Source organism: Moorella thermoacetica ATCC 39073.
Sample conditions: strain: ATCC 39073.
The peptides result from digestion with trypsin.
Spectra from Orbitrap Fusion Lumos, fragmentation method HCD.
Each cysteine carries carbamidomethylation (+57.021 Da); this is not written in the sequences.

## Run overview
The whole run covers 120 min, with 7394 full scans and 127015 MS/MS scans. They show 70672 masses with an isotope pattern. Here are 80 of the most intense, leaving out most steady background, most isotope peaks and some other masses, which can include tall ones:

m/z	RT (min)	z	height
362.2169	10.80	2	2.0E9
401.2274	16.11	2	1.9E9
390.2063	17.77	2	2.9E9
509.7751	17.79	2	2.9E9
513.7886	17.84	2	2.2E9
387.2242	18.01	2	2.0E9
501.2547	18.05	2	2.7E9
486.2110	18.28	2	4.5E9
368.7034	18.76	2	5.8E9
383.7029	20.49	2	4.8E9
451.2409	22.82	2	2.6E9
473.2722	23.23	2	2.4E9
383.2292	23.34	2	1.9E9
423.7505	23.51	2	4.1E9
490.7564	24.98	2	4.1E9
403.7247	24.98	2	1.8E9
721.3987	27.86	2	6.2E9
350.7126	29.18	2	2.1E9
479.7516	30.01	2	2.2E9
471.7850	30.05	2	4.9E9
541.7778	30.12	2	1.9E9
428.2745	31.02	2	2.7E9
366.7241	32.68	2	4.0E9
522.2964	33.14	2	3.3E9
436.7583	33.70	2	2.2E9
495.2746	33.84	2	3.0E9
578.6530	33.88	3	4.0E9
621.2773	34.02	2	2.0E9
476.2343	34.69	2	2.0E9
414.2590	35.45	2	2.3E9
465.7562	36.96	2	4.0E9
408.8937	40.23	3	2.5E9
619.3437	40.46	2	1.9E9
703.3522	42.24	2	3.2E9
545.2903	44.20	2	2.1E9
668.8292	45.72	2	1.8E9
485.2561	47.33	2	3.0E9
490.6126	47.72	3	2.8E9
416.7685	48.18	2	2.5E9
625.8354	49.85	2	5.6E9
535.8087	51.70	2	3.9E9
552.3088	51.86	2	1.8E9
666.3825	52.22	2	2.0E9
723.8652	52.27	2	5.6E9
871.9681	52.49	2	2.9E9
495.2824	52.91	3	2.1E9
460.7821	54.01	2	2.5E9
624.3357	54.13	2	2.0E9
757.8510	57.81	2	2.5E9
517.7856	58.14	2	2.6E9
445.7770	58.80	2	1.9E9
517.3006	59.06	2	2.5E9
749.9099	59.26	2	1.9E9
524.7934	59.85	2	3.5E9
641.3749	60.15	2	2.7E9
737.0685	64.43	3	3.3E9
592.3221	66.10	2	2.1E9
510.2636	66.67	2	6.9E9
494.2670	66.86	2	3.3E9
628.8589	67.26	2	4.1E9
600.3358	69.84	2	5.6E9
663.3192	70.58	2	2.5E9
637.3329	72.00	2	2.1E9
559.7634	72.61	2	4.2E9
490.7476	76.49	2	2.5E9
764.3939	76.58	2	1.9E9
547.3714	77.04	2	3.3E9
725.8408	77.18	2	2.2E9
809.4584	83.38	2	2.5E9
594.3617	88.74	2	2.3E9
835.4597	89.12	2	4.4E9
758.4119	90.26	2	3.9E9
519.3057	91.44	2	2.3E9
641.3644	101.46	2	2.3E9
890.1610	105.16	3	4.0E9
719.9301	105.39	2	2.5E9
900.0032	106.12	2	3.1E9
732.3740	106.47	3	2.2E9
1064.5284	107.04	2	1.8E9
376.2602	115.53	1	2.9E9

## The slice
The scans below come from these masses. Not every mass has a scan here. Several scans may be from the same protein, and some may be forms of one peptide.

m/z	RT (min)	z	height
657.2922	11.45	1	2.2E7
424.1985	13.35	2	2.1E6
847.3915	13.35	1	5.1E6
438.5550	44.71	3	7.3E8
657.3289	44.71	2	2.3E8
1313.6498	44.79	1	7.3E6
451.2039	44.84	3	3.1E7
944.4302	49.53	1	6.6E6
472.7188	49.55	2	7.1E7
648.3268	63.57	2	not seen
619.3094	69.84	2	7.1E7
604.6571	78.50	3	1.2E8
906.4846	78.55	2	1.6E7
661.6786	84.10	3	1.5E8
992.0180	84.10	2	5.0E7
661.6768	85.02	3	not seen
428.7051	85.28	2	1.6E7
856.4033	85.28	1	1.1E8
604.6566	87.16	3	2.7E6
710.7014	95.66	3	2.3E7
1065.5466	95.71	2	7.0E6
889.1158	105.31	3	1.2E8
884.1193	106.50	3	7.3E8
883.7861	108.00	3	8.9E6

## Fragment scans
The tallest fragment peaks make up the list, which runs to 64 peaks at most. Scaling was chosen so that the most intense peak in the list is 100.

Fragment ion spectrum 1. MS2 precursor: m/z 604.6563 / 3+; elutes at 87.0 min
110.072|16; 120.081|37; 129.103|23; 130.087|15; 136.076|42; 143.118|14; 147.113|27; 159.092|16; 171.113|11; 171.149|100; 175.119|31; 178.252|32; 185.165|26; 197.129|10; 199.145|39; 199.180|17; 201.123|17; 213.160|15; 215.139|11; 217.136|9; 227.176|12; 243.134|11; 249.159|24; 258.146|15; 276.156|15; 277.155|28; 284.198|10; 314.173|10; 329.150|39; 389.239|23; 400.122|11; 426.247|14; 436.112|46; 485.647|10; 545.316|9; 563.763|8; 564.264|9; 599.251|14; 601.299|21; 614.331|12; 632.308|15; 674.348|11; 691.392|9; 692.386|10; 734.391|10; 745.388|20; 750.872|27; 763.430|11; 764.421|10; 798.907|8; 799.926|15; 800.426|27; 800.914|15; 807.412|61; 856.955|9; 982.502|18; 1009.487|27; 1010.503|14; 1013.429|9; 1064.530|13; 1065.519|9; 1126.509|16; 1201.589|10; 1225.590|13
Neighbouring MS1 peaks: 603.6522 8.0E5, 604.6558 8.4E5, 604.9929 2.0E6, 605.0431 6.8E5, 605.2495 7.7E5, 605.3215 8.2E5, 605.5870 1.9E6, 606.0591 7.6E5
Interpreted peaks: 147.113: y1 +K; 276.156: y2 +E; 389.239: y3 +L; 1064.530: y9; 1201.589: y10 +H; 601.299: y10^2+; 750.872: y13^2+ +GIE; 807.412: y14^2+ +L; 856.955: y15^2+ +V; 199.145: b2 +VV; 129.103: y1-H2O; 130.087: y1-NH3; 258.146: y2-H2O; 798.907: y14-NH3^2+; 171.149: a2; 284.198: internal LGI; 110.072: H immonium; 120.081: F immonium
Best hit: VVLGIEHNDFEAVLEK
How sure: 99%
Next best: none
Source protein: Pyruvate, phosphate dikinase (Moth_0607, Q2RKV2)

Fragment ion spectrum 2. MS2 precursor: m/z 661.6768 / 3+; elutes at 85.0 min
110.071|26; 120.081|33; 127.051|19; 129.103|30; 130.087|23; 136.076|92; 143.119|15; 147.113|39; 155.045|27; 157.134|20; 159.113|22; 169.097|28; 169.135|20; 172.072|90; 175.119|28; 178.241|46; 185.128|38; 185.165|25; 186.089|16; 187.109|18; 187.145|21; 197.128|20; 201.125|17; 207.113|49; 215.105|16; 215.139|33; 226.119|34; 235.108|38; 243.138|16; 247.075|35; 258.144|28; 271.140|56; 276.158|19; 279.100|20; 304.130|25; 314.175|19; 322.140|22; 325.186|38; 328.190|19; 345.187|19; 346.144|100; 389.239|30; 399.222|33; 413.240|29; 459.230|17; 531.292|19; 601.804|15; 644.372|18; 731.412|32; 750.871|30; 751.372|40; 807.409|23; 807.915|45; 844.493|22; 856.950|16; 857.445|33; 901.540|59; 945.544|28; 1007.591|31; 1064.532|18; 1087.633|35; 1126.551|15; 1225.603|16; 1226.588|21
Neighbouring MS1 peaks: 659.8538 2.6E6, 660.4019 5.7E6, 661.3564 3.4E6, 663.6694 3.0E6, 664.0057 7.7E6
Compared with scan 1, the neutral mass is about 171.06 Da heavier. The peaks in common include scan 1's y1, y2, y3, y9, y13^2+, y14^2+ and y15^2+.
Interpreted peaks: 147.113: y1 +K; 276.158: y2 +E; 389.239: y3 +L; 1064.532: y9; 750.871: y13^2+; 807.409: y14^2+ +L; 856.950: y15^2+ +V; 172.072: b2 +GN; 271.140: b3 +V; 129.103: y1-H2O; 130.087: y1-NH3; 258.144: y2-H2O; 155.045: b2-NH3; 413.240: internal LGIE; 110.071: H immonium; 120.081: F immonium; 751.372: y13^2+ isotope; 857.445: y15^2+ isotope
Best hit: GNVVLGIEHNDFEAVLEK
How sure: 90%
Next best: none
Source protein: Pyruvate, phosphate dikinase (Moth_0607, Q2RKV2)

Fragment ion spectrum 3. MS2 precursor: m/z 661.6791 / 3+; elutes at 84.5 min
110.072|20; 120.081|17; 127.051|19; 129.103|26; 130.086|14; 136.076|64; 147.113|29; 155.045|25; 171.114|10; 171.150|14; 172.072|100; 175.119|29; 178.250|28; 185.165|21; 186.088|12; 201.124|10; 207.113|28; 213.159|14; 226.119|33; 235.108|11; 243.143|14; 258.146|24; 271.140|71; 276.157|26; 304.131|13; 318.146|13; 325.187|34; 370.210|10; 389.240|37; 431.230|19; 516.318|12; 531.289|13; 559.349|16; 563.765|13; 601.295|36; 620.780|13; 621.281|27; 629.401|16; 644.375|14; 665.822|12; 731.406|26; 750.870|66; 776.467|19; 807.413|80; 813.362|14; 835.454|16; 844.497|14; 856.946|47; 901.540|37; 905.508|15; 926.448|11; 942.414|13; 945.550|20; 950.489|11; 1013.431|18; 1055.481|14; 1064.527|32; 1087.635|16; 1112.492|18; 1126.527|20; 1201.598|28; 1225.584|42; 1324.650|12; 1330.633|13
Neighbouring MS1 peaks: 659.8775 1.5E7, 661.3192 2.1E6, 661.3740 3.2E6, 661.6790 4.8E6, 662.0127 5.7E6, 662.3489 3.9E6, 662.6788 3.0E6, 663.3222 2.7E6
Same precursor as scan 2. The peaks in common include scan 2's b3, y1, y2, y3, y9, y13^2+, y14^2+ and y15^2+.
Interpreted peaks: 147.113: y1 +K; 276.157: y2 +E; 389.240: y3 +L; 559.349: y5 +AV; 835.454: y7 +FE; 950.489: y8 +D; 1064.527: y9 +N; 1201.598: y10 +H; 601.295: y10^2+; 1330.633: y11 +E; 665.822: y11^2+; 750.870: y13^2+ +GI; 807.413: y14^2+ +L; 856.946: y15^2+ +V; 172.072: b2 +GN; 271.140: b3 +V; 370.210: b4 +V; 129.103: y1-H2O; 130.086: y1-NH3; 258.146: y2-H2O; 155.045: b2-NH3; 243.143: a3; 171.114: internal LG; 185.165: internal VL-CO; 213.159: internal VL; 110.072: H immonium; 120.081: F immonium
Best hit: GNVVLGIEHNDFEAVLEK
How sure: 99%
Next best: none
Source protein: Pyruvate, phosphate dikinase (Moth_0607, Q2RKV2)

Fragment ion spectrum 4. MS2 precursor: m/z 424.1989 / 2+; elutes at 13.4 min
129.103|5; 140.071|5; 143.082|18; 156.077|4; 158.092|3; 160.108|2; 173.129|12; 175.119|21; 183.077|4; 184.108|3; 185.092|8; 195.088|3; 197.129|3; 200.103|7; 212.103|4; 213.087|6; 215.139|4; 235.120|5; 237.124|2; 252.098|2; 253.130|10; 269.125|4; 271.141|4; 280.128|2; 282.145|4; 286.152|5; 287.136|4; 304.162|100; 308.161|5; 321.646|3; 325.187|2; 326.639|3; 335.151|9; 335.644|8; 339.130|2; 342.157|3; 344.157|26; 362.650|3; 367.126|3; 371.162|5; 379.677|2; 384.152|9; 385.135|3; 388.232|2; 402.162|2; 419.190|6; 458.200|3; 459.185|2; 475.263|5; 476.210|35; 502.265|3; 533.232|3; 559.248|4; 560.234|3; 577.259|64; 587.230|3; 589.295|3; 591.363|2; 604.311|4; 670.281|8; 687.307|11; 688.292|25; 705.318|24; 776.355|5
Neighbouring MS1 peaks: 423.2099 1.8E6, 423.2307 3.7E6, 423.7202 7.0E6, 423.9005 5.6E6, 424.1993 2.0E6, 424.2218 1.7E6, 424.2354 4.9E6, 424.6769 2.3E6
Interpreted peaks: 175.119: y1 +R; 304.162: y2 +E; 419.190: y3 +D; 476.210: y4 +G; 577.259: y5 +T; 705.318: y6 +Q; 776.355: y7 +A; 143.082: b2 +AA; 271.141: b3 +Q; 158.092: y1-NH3; 286.152: y2-H2O; 287.136: y2-NH3; 402.162: y3-NH3; 458.200: y4-H2O; 459.185: y4-NH3; 559.248: y5-H2O; 560.234: y5-NH3; 280.128: y5-H2O^2+; 687.307: y6-H2O; 688.292: y6-NH3; 344.157: y6-H2O^2+; 379.677: y7-H2O^2+; 253.130: b3-H2O; 200.103: internal AQ
Best hit: AAQTGDER
How sure: 99%
Next best: none
Source protein: Pyruvate, phosphate dikinase (Moth_0607, Q2RKV2)

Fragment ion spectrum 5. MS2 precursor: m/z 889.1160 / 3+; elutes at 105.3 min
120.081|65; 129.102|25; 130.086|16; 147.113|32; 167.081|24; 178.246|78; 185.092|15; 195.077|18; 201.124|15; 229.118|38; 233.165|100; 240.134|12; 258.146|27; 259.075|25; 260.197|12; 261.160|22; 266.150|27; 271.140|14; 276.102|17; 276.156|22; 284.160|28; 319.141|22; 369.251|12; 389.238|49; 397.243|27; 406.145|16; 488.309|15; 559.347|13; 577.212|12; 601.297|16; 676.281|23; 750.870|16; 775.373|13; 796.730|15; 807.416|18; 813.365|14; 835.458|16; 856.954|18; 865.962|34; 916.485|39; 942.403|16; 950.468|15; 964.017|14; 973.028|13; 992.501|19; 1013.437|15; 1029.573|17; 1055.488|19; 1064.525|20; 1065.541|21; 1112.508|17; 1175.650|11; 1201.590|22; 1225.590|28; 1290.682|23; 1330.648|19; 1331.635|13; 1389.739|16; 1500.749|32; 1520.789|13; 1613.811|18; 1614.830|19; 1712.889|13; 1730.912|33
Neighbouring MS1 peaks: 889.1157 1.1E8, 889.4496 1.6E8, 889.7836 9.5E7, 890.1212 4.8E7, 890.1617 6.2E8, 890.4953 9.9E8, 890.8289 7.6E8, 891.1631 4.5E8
Relative to scan 3, this peptide measures about 682.31 Da heavier. The peaks in common include that scan's y5, y7, y9, y10, y10^2+, y13^2+, y14^2+ and y15^2+.
Interpreted peaks: 147.113: y1 +K; 276.156: y2 +E; 389.238: y3 +L; 488.309: y4 +V; 559.347: y5 +A; 835.458: y7 +FE; 1064.525: y9 +ND; 1201.590: y10 +H; 601.297: y10^2+; 1500.749: y13 +GIE; 750.870: y13^2+; 1613.811: y14 +L; 807.416: y14^2+; 1712.889: y15 +V; 856.954: y15^2+; 1065.541: y19^2+; 261.160: b2 +FI; 129.102: y1-H2O; 130.086: y1-NH3; 258.146: y2-H2O; 233.165: a2; 271.140: internal GNV; 276.102: internal QM[Oxidation]; 319.141: internal FGN; 369.251: internal VVLG; 120.081: F immonium
Best hit: FIQM[Oxidation]FGNVVLGIEHNDFEAVLEK
How sure: 99%
Next best: none
Source protein: Pyruvate, phosphate dikinase (Moth_0607, Q2RKV2)

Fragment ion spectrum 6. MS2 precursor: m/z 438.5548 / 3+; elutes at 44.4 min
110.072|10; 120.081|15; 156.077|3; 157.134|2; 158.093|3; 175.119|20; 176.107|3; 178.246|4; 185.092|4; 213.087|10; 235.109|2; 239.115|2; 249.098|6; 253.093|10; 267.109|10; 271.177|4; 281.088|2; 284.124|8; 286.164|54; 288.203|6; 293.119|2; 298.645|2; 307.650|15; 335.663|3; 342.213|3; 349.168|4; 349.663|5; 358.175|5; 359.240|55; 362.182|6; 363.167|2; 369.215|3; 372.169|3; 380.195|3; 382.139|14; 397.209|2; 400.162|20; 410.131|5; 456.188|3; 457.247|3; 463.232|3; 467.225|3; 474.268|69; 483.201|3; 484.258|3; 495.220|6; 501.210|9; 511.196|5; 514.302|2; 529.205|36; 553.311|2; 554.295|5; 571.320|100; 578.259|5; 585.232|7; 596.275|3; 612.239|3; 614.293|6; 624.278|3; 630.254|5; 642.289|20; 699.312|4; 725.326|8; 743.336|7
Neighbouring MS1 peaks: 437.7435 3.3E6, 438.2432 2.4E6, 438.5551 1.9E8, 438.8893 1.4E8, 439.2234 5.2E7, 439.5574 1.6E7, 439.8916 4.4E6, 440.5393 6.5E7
Interpreted peaks: 175.119: y1 +R; 288.203: y2 +L; 359.240: y3 +A; 474.268: y4 +D; 571.320: y5 +P; 286.164: y5^2+; 400.162: b3 +FDH; 529.205: b4 +E; 642.289: b5 +L; 743.336: b6 +T; 372.169: b6^2+; 158.093: y1-NH3; 271.177: y2-NH3; 342.213: y3-NH3; 553.311: y5-H2O; 554.295: y5-NH3; 511.196: b4-H2O; 624.278: b5-H2O; 725.326: b6-H2O; 363.167: b6-H2O^2+; 235.109: a2; 501.210: a4; 614.293: a5; 185.092: internal PD-CO; 213.087: internal PD; 239.115: internal HE-CO; 249.098: internal HE-H2O; 253.093: internal DH; 267.109: internal HE; 284.124: internal PDA; 362.182: internal HEL-H2O; 380.195: internal HEL; 382.139: internal DHE; 397.209: internal PDAL; 495.220: internal DHEL; 110.072: H immonium; 120.081: F immonium
Best hit: FDHELTPDALR
How sure: 99%
Next best: none
Source protein: Pyruvate, phosphate dikinase (Moth_0607, Q2RKV2)

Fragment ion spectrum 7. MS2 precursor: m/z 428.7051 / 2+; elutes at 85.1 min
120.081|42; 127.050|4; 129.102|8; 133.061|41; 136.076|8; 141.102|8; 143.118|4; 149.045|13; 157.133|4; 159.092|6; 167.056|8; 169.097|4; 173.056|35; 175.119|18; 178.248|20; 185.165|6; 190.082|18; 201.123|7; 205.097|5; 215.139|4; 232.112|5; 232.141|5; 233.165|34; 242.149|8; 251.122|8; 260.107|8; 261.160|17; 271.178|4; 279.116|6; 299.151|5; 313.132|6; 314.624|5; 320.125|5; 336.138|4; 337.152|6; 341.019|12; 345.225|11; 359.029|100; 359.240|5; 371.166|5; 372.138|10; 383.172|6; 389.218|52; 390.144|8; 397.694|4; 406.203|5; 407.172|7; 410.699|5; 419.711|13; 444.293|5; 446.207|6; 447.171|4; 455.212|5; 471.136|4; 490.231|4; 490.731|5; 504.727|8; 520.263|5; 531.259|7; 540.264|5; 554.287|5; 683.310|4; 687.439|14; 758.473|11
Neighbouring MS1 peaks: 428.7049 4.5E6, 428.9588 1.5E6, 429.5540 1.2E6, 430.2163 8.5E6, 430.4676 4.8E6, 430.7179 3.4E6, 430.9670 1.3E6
Interpreted peaks: 133.061: y1 +N; 190.082: y2 +G; 337.152: y3 +F; 261.160: b2 +FI; 389.218: b3 +Q; 520.263: b4 +M; 173.056: y2-NH3; 320.125: y3-NH3; 233.165: a2; 336.138: internal MFG; 407.172: internal QMF; 120.081: F immonium
Best hit: FIQMFGN
How sure: 90%
Next best: none
Source protein: Pyruvate, phosphate dikinase (Moth_0607, Q2RKV2)

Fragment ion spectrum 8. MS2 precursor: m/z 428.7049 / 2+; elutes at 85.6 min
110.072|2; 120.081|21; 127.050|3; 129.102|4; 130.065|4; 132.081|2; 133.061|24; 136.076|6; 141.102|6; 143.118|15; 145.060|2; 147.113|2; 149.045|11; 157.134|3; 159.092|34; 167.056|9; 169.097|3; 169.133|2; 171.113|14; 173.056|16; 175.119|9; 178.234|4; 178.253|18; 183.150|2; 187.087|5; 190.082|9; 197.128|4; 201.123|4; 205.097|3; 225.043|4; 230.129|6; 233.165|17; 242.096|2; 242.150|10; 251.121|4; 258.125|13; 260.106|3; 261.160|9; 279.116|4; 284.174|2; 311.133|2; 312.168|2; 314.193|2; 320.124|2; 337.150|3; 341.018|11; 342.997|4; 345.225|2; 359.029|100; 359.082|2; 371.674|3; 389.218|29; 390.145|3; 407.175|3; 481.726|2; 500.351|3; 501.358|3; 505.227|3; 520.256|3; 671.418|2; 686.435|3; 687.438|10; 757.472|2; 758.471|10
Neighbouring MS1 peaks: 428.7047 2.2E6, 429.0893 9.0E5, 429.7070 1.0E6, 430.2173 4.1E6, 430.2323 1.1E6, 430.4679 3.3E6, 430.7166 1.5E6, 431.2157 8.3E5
Same precursor as scan 7. The peaks in common include that scan's b2, b3, b4, y1, y2 and y3.
Interpreted peaks: 133.061: y1 +N; 190.082: y2 +G; 337.150: y3 +F; 261.160: b2 +FI; 389.218: b3 +Q; 520.256: b4 +M; 173.056: y2-NH3; 320.124: y3-NH3; 233.165: a2; 407.175: internal QMF; 120.081: F immonium
Best hit: FIQMFGN
How sure: 95%
Next best: none
Source protein: Pyruvate, phosphate dikinase (Moth_0607, Q2RKV2)

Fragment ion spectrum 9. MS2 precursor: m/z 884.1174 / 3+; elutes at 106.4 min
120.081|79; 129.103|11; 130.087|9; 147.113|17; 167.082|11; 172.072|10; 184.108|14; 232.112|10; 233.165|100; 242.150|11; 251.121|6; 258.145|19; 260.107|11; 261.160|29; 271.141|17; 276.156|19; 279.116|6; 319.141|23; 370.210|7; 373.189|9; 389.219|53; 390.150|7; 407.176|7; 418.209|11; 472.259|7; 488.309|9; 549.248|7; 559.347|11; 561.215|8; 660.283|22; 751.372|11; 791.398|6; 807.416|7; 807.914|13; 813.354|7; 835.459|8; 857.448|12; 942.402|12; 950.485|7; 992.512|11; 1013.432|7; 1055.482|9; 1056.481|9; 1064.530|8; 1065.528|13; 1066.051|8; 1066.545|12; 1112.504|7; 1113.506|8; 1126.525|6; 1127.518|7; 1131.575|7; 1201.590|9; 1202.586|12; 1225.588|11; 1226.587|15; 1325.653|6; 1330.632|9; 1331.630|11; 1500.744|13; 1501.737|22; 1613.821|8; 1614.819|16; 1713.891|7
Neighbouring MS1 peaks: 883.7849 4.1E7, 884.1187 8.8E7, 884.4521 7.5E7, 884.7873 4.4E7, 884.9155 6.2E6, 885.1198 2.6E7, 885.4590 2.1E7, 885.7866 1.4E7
Compared with scan 5, the neutral mass is about 15.00 Da lighter. The peaks in common include that scan's b2, y1, y2, y4, y5 and y7.
Interpreted peaks: 147.113: y1 +K; 276.156: y2 +E; 488.309: y4 +VL; 559.347: y5 +A; 835.459: y7 +FE; 950.485: y8 +D; 1065.528: y9 +N[Deamidated]; 1202.586: y10 +H; 1331.630: y11 +E; 1501.737: y13 +GI; 751.372: y13^2+; 1614.819: y14 +L; 807.914: y14^2+; 1713.891: y15 +V; 857.448: y15^2+; 992.512: y18^2+ +GNV; 1066.051: y19^2+ +F; 1131.575: y20^2+ +M; 261.160: b2 +FI; 389.219: b3 +Q; 129.103: y1-H2O; 130.087: y1-NH3; 258.145: y2-H2O; 233.165: a2; 172.072: internal GN; 242.150: internal IQ; 271.141: internal GNV; 370.210: internal GNVV; 120.081: F immonium; 1066.545: y19^2+ isotope
Best hit: FIQMFGNVVLGIEHN[Deamidated]DFEAVLEK
How sure: 98%
Next best: none
Source protein: Pyruvate, phosphate dikinase (Moth_0607, Q2RKV2)

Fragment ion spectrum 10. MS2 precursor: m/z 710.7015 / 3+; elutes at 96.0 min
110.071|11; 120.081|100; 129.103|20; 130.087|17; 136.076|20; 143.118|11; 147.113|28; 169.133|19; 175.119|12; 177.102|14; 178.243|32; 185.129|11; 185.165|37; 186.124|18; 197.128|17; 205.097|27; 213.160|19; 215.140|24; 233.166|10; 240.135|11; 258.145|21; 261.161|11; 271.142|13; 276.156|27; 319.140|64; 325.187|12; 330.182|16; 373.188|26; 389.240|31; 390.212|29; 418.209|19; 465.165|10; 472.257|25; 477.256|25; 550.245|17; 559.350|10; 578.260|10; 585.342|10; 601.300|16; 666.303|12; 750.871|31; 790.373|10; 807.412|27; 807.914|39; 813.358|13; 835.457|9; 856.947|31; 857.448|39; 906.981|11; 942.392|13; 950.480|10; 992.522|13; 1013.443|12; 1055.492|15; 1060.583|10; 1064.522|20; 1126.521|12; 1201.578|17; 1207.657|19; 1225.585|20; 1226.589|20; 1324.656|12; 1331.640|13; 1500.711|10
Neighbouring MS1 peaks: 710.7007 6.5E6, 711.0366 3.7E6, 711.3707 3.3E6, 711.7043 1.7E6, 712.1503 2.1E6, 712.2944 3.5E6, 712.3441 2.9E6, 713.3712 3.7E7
Compared with scan 3, this peptide measures about 147.07 Da heavier. The peaks in common include scan 3's y7, y8, y9, y10, y10^2+, y13^2+, y14^2+ and y15^2+. Shifted by that mass: scan 3's b2 to 319.140 (b3 here), b3 to 418.209 (b4 here).
Interpreted peaks: 147.113: y1 +K; 276.156: y2 +E; 389.240: y3 +L; 559.350: y5 +AV; 835.457: y7 +FE; 950.480: y8 +D; 1064.522: y9 +N; 1201.578: y10 +H; 601.300: y10^2+; 750.871: y13^2+ +GIE; 807.412: y14^2+ +L; 856.947: y15^2+ +V; 205.097: b2 +FG; 319.140: b3 +N; 418.209: b4 +V; 129.103: y1-H2O; 130.087: y1-NH3; 258.145: y2-H2O; 177.102: a2; 390.212: a4; 185.165: internal VL-CO; 213.160: internal VL; 271.142: internal GNV; 110.071: H immonium; 120.081: F immonium; 807.914: y14^2+ isotope; 857.448: y15^2+ isotope
Best hit: FGNVVLGIEHNDFEAVLEK
How sure: 99%
Next best: none
Source protein: Pyruvate, phosphate dikinase (Moth_0607, Q2RKV2)

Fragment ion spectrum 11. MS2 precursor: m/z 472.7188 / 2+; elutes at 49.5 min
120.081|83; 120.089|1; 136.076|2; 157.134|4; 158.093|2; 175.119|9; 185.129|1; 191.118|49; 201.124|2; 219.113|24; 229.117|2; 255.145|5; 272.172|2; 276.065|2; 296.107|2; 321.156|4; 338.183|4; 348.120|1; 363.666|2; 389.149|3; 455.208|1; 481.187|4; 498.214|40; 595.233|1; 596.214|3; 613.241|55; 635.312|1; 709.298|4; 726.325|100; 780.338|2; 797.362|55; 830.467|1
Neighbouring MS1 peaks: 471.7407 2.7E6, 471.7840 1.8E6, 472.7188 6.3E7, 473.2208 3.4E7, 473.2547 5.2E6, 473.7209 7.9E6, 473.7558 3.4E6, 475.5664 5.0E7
Interpreted peaks: 175.119: y1 +R; 338.183: y2 +Y; 498.214: y3 +C; 613.241: y4 +D; 726.325: y5 +L; 363.666: y5^2+; 797.362: y6 +A; 219.113: b2 +FA; 158.093: y1-NH3; 321.156: y2-NH3; 481.187: y3-NH3; 595.233: y4-H2O; 596.214: y4-NH3; 709.298: y5-NH3; 780.338: y6-NH3; 191.118: a2; 157.134: internal AL-CO; 185.129: internal AL; 201.124: internal LD-CO; 229.117: internal LD; 276.065: internal DC; 389.149: internal LDC; 120.081: F immonium; 136.076: Y immonium
Best hit: FALDCYR
How sure: 99%
Next best: none
Source protein: Pyruvate, phosphate dikinase (Moth_0607, Q2RKV2)

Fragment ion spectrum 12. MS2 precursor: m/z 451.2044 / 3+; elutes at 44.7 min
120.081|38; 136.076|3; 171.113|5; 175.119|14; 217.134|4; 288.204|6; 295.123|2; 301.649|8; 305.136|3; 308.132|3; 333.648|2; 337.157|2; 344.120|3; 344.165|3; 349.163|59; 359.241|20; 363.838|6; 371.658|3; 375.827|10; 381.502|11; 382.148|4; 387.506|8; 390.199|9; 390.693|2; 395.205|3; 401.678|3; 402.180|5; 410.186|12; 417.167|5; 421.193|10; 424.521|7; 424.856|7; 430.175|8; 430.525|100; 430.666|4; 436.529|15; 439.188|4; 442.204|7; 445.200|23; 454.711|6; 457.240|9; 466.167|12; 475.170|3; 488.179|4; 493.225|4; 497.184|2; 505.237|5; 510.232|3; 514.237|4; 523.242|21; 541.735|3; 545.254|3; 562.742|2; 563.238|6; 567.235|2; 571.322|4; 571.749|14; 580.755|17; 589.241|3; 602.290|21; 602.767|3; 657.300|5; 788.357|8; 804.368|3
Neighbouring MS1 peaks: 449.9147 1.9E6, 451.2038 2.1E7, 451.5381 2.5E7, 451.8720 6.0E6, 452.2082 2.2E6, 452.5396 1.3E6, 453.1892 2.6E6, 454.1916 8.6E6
Compared with scan 6, this peptide measures about 37.95 Da heavier. The peaks in common include that scan's y1, y2, y3 and y5.
Interpreted peaks: 175.119: y1 +R; 288.204: y2 +L; 359.241: y3 +A; 571.322: y5 +PD; 545.254: y9^2+; 363.838: y9^3+; 602.767: y10^2+ +D; 402.180: y10^3+; 497.184: b8^2+; 589.241: b10^2+ +AL; 457.240: y4-NH3; 382.148: b3-H2O; 430.666: b7-H2O^2+; 488.179: b8-H2O^2+; 445.200: prec-H2O^3+; 120.081: F immonium
Best hit: FDHELTPDALR with a calcium ion in place of two protons (+37.947 Da) (unlocalised)
How sure: 90%
Next best: none
Source protein: Pyruvate, phosphate dikinase (Moth_0607, Q2RKV2)

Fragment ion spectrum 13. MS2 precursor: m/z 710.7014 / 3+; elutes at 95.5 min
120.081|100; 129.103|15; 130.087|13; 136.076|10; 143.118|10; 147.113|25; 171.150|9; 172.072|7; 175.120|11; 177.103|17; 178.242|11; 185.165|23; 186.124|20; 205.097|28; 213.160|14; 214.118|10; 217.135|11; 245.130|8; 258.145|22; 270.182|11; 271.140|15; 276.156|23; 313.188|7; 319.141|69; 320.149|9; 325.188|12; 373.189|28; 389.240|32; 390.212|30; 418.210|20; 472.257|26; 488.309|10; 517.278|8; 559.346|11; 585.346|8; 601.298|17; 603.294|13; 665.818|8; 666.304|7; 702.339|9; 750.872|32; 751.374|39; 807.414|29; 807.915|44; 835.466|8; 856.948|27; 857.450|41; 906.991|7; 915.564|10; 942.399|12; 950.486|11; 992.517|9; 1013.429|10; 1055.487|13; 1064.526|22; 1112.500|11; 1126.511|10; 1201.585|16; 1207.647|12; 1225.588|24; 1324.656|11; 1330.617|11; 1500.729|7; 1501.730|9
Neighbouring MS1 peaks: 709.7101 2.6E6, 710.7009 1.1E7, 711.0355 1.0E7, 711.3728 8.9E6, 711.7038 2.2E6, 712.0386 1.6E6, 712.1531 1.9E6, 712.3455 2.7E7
Same precursor as scan 10. Shared peaks include scan 10's y5, y8, y9, y10, y10^2+, y13^2+, y14^2+ and y15^2+.
Interpreted peaks: 147.113: y1 +K; 276.156: y2 +E; 389.240: y3 +L; 488.309: y4 +V; 559.346: y5 +A; 950.486: y8 +DFE; 1064.526: y9 +N; 1201.585: y10 +H; 601.298: y10^2+; 665.818: y11^2+ +E; 1500.729: y13 +GI; 750.872: y13^2+; 807.414: y14^2+ +L; 856.948: y15^2+ +V; 205.097: b2 +FG; 319.141: b3 +N; 418.210: b4 +V; 517.278: b5 +V; 129.103: y1-H2O; 130.087: y1-NH3; 258.145: y2-H2O; 177.103: a2; 390.212: a4; 172.072: internal GN; 185.165: internal VL-CO; 186.124: internal NV-CO; 213.160: internal VL; 214.118: internal NV; 270.182: internal VLG; 271.140: internal GNV; 313.188: internal NVV; 120.081: F immonium; 751.374: y13^2+ isotope; 807.915: y14^2+ isotope; 857.450: y15^2+ isotope; 1501.730: y13 isotope
Best hit: FGNVVLGIEHNDFEAVLEK
How sure: 99%
Next best: none
Source protein: Pyruvate, phosphate dikinase (Moth_0607, Q2RKV2)

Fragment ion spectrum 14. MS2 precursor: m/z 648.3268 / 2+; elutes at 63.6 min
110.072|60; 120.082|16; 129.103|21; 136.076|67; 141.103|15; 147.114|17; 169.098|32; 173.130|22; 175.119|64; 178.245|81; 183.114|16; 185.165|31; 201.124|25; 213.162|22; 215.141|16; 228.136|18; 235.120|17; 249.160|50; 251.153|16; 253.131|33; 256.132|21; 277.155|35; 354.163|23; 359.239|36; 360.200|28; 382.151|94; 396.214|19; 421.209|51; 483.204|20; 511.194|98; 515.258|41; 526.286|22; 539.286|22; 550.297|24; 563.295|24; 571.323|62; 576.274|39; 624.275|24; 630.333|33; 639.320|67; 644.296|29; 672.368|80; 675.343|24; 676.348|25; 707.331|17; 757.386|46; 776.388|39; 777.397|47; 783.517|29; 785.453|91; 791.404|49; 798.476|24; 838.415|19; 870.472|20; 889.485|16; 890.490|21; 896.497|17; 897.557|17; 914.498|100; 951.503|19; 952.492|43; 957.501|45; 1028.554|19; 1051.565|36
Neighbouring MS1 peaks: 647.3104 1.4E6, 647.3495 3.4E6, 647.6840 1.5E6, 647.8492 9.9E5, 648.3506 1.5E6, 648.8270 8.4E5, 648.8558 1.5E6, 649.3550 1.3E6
Against scan 6, this peptide measures about 18.00 Da lighter. Recurring here: scan 6's y1, y3 and y5. Shifted by that mass: that scan's b3 to 382.151, b4 to 511.194, b5 to 624.275.
Interpreted peaks: 175.119: y1 +R; 359.239: y3 +AL; 571.323: y5 +PD; 672.368: y6 +T; 785.453: y7 +L; 914.498: y8 +E; 1051.565: y9 +H; 526.286: y9^2+; 382.151: b3 +FD[Dehydrated]H; 511.194: b4 +E; 624.275: b5 +L; 277.155: y5-H2O^2+; 896.497: y8-H2O; 354.163: b6-H2O^2+; 639.320: prec-H2O^2+; 215.141: internal LT; 110.072: H immonium; 120.082: F immonium
Best hit: FD[Dehydrated]HELTPDALR
How sure: 90%
Next best: none
Source protein: Pyruvate, phosphate dikinase (Moth_0607, Q2RKV2)

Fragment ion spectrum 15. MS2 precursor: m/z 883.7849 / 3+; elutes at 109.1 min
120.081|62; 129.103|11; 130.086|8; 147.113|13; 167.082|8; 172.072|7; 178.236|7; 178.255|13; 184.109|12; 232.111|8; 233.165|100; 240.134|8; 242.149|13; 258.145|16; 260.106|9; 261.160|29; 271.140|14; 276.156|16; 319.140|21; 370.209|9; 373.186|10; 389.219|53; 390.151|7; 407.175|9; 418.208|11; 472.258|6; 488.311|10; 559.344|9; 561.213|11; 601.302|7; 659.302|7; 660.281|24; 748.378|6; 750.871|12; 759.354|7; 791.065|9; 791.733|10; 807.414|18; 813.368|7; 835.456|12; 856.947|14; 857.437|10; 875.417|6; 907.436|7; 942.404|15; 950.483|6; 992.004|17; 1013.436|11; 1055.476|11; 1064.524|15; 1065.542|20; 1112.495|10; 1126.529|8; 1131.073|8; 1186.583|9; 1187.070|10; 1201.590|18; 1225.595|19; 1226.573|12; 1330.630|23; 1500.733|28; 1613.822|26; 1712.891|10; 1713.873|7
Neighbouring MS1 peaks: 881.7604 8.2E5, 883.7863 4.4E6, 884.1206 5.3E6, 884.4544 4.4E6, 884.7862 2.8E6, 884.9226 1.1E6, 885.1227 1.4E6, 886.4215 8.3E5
Against scan 9, the neutral mass is about 1.00 Da lighter. The peaks in common include that scan's b2, b3, y1, y2, y4, y5, y7 and y8. Shifted by that mass, divided by the ion's charge: that scan's y9 to 1064.524, y10 to 1201.590, y11 to 1330.630, y13 to 1500.733, y13^2+ to 750.871.
Interpreted peaks: 147.113: y1 +K; 276.156: y2 +E; 488.311: y4 +VL; 559.344: y5 +A; 835.456: y7 +FE; 950.483: y8 +D; 1064.524: y9 +N; 1201.590: y10 +H; 601.302: y10^2+; 1330.630: y11 +E; 1500.733: y13 +GI; 750.871: y13^2+; 1613.822: y14 +L; 807.414: y14^2+; 1712.891: y15 +V; 856.947: y15^2+; 992.004: y18^2+ +GNV; 1065.542: y19^2+ +F; 261.160: b2 +FI; 389.219: b3 +Q; 129.103: y1-H2O; 130.086: y1-NH3; 258.145: y2-H2O; 1186.583: y21-NH3^2+; 233.165: a2; 172.072: internal GN; 232.111: internal QM-CO; 242.149: internal IQ; 260.106: internal QM; 271.140: internal GNV; 319.140: internal FGN; 370.209: internal GNVV; 407.175: internal QMF; 418.208: internal FGNV; 120.081: F immonium
Best hit: FIQMFGNVVLGIEHNDFEAVLEK
How sure: 99%
Next best: none
Source protein: Pyruvate, phosphate dikinase (Moth_0607, Q2RKV2)

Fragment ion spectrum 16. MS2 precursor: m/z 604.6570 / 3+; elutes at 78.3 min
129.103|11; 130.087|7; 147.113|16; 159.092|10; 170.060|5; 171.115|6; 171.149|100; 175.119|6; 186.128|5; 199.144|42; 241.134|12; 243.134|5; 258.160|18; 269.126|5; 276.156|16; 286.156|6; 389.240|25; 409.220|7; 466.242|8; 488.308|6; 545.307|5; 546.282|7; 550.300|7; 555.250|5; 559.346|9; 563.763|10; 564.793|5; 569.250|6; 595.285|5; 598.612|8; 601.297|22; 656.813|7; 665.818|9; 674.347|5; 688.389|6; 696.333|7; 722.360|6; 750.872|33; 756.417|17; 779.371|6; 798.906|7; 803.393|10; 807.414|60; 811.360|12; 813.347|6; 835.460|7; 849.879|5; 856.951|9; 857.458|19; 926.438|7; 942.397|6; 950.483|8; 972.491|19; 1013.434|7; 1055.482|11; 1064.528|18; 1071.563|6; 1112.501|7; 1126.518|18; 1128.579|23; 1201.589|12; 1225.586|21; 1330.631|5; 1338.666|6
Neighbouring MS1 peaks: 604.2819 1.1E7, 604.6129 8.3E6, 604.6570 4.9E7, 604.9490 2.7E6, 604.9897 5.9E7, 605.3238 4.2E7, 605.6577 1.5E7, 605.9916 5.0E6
Same precursor as scan 1, but 9 min earlier. Shared peaks include that scan's y2, y3, y9, y10, y10^2+, y13^2+, y14^2+ and y15^2+.
Interpreted peaks: 147.113: y1 +K; 276.156: y2 +E; 389.240: y3 +L; 488.308: y4 +V; 559.346: y5 +A; 688.389: y6 +E; 835.460: y7 +F; 950.483: y8 +D; 1064.528: y9 +N; 1201.589: y10 +H; 601.297: y10^2+; 1330.631: y11 +E; 665.818: y11^2+; 722.360: y12^2+ +I; 750.872: y13^2+ +G; 807.414: y14^2+ +L; 856.951: y15^2+ +V; 199.144: b2 +VV; 129.103: y1-H2O; 130.087: y1-NH3; 656.813: y11-H2O^2+; 798.906: y14-NH3^2+; 171.149: a2; 171.115: internal LG; 243.134: internal IE
Best hit: VVLGIEHNDFEAVLEK
How sure: 99%
Next best: none
Source protein: Pyruvate, phosphate dikinase (Moth_0607, Q2RKV2)

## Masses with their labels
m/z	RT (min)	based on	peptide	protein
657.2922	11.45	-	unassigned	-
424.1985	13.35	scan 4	AAQTGDER	Pyruvate, phosphate dikinase (Q2RKV2)
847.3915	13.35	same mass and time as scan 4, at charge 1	AAQTGDER	Pyruvate, phosphate dikinase (Q2RKV2)
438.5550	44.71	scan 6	FDHELTPDALR	Pyruvate, phosphate dikinase (Q2RKV2)
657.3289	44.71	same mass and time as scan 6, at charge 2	FDHELTPDALR	Pyruvate, phosphate dikinase (Q2RKV2)
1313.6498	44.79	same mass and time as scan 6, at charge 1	FDHELTPDALR	Pyruvate, phosphate dikinase (Q2RKV2)
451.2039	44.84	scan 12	FDHELTPDALR, carrying a calcium ion in place of two protons (+37.947 Da) at an undetermined site	Pyruvate, phosphate dikinase (Q2RKV2)
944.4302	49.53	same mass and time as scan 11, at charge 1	FALDCYR	Pyruvate, phosphate dikinase (Q2RKV2)
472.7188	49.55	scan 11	FALDCYR	Pyruvate, phosphate dikinase (Q2RKV2)
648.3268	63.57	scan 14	FD[Dehydrated]HELTPDALR	Pyruvate, phosphate dikinase (Q2RKV2)
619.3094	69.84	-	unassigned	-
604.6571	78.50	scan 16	VVLGIEHNDFEAVLEK	Pyruvate, phosphate dikinase (Q2RKV2)
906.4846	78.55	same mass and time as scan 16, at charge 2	VVLGIEHNDFEAVLEK	Pyruvate, phosphate dikinase (Q2RKV2)
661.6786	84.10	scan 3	GNVVLGIEHNDFEAVLEK	Pyruvate, phosphate dikinase (Q2RKV2)
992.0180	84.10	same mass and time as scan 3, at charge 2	GNVVLGIEHNDFEAVLEK	Pyruvate, phosphate dikinase (Q2RKV2)
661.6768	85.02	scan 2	GNVVLGIEHNDFEAVLEK	Pyruvate, phosphate dikinase (Q2RKV2)
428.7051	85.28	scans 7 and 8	FIQMFGN	Pyruvate, phosphate dikinase (Q2RKV2)
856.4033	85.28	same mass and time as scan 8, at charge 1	FIQMFGN	Pyruvate, phosphate dikinase (Q2RKV2)
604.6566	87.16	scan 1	VVLGIEHNDFEAVLEK	Pyruvate, phosphate dikinase (Q2RKV2)
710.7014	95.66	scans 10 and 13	FGNVVLGIEHNDFEAVLEK	Pyruvate, phosphate dikinase (Q2RKV2)
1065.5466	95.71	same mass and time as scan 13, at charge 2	FGNVVLGIEHNDFEAVLEK	Pyruvate, phosphate dikinase (Q2RKV2)
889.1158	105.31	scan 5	FIQM[Oxidation]FGNVVLGIEHNDFEAVLEK	Pyruvate, phosphate dikinase (Q2RKV2)
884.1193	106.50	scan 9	FIQMFGNVVLGIEHN[Deamidated]DFEAVLEK	Pyruvate, phosphate dikinase (Q2RKV2)
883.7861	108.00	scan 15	FIQMFGNVVLGIEHNDFEAVLEK	Pyruvate, phosphate dikinase (Q2RKV2)

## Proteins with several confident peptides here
- Scans 1, 2, 3, 4, 5, 6, 7, 8, 9, 10, 11, 12, 13, 14, 15 and 16: 8 peptides of Pyruvate, phosphate dikinase (Moth_0607, Q2RKV2). These scans cover residues 122-136, 138-160 and 169-179 of its 884 residues.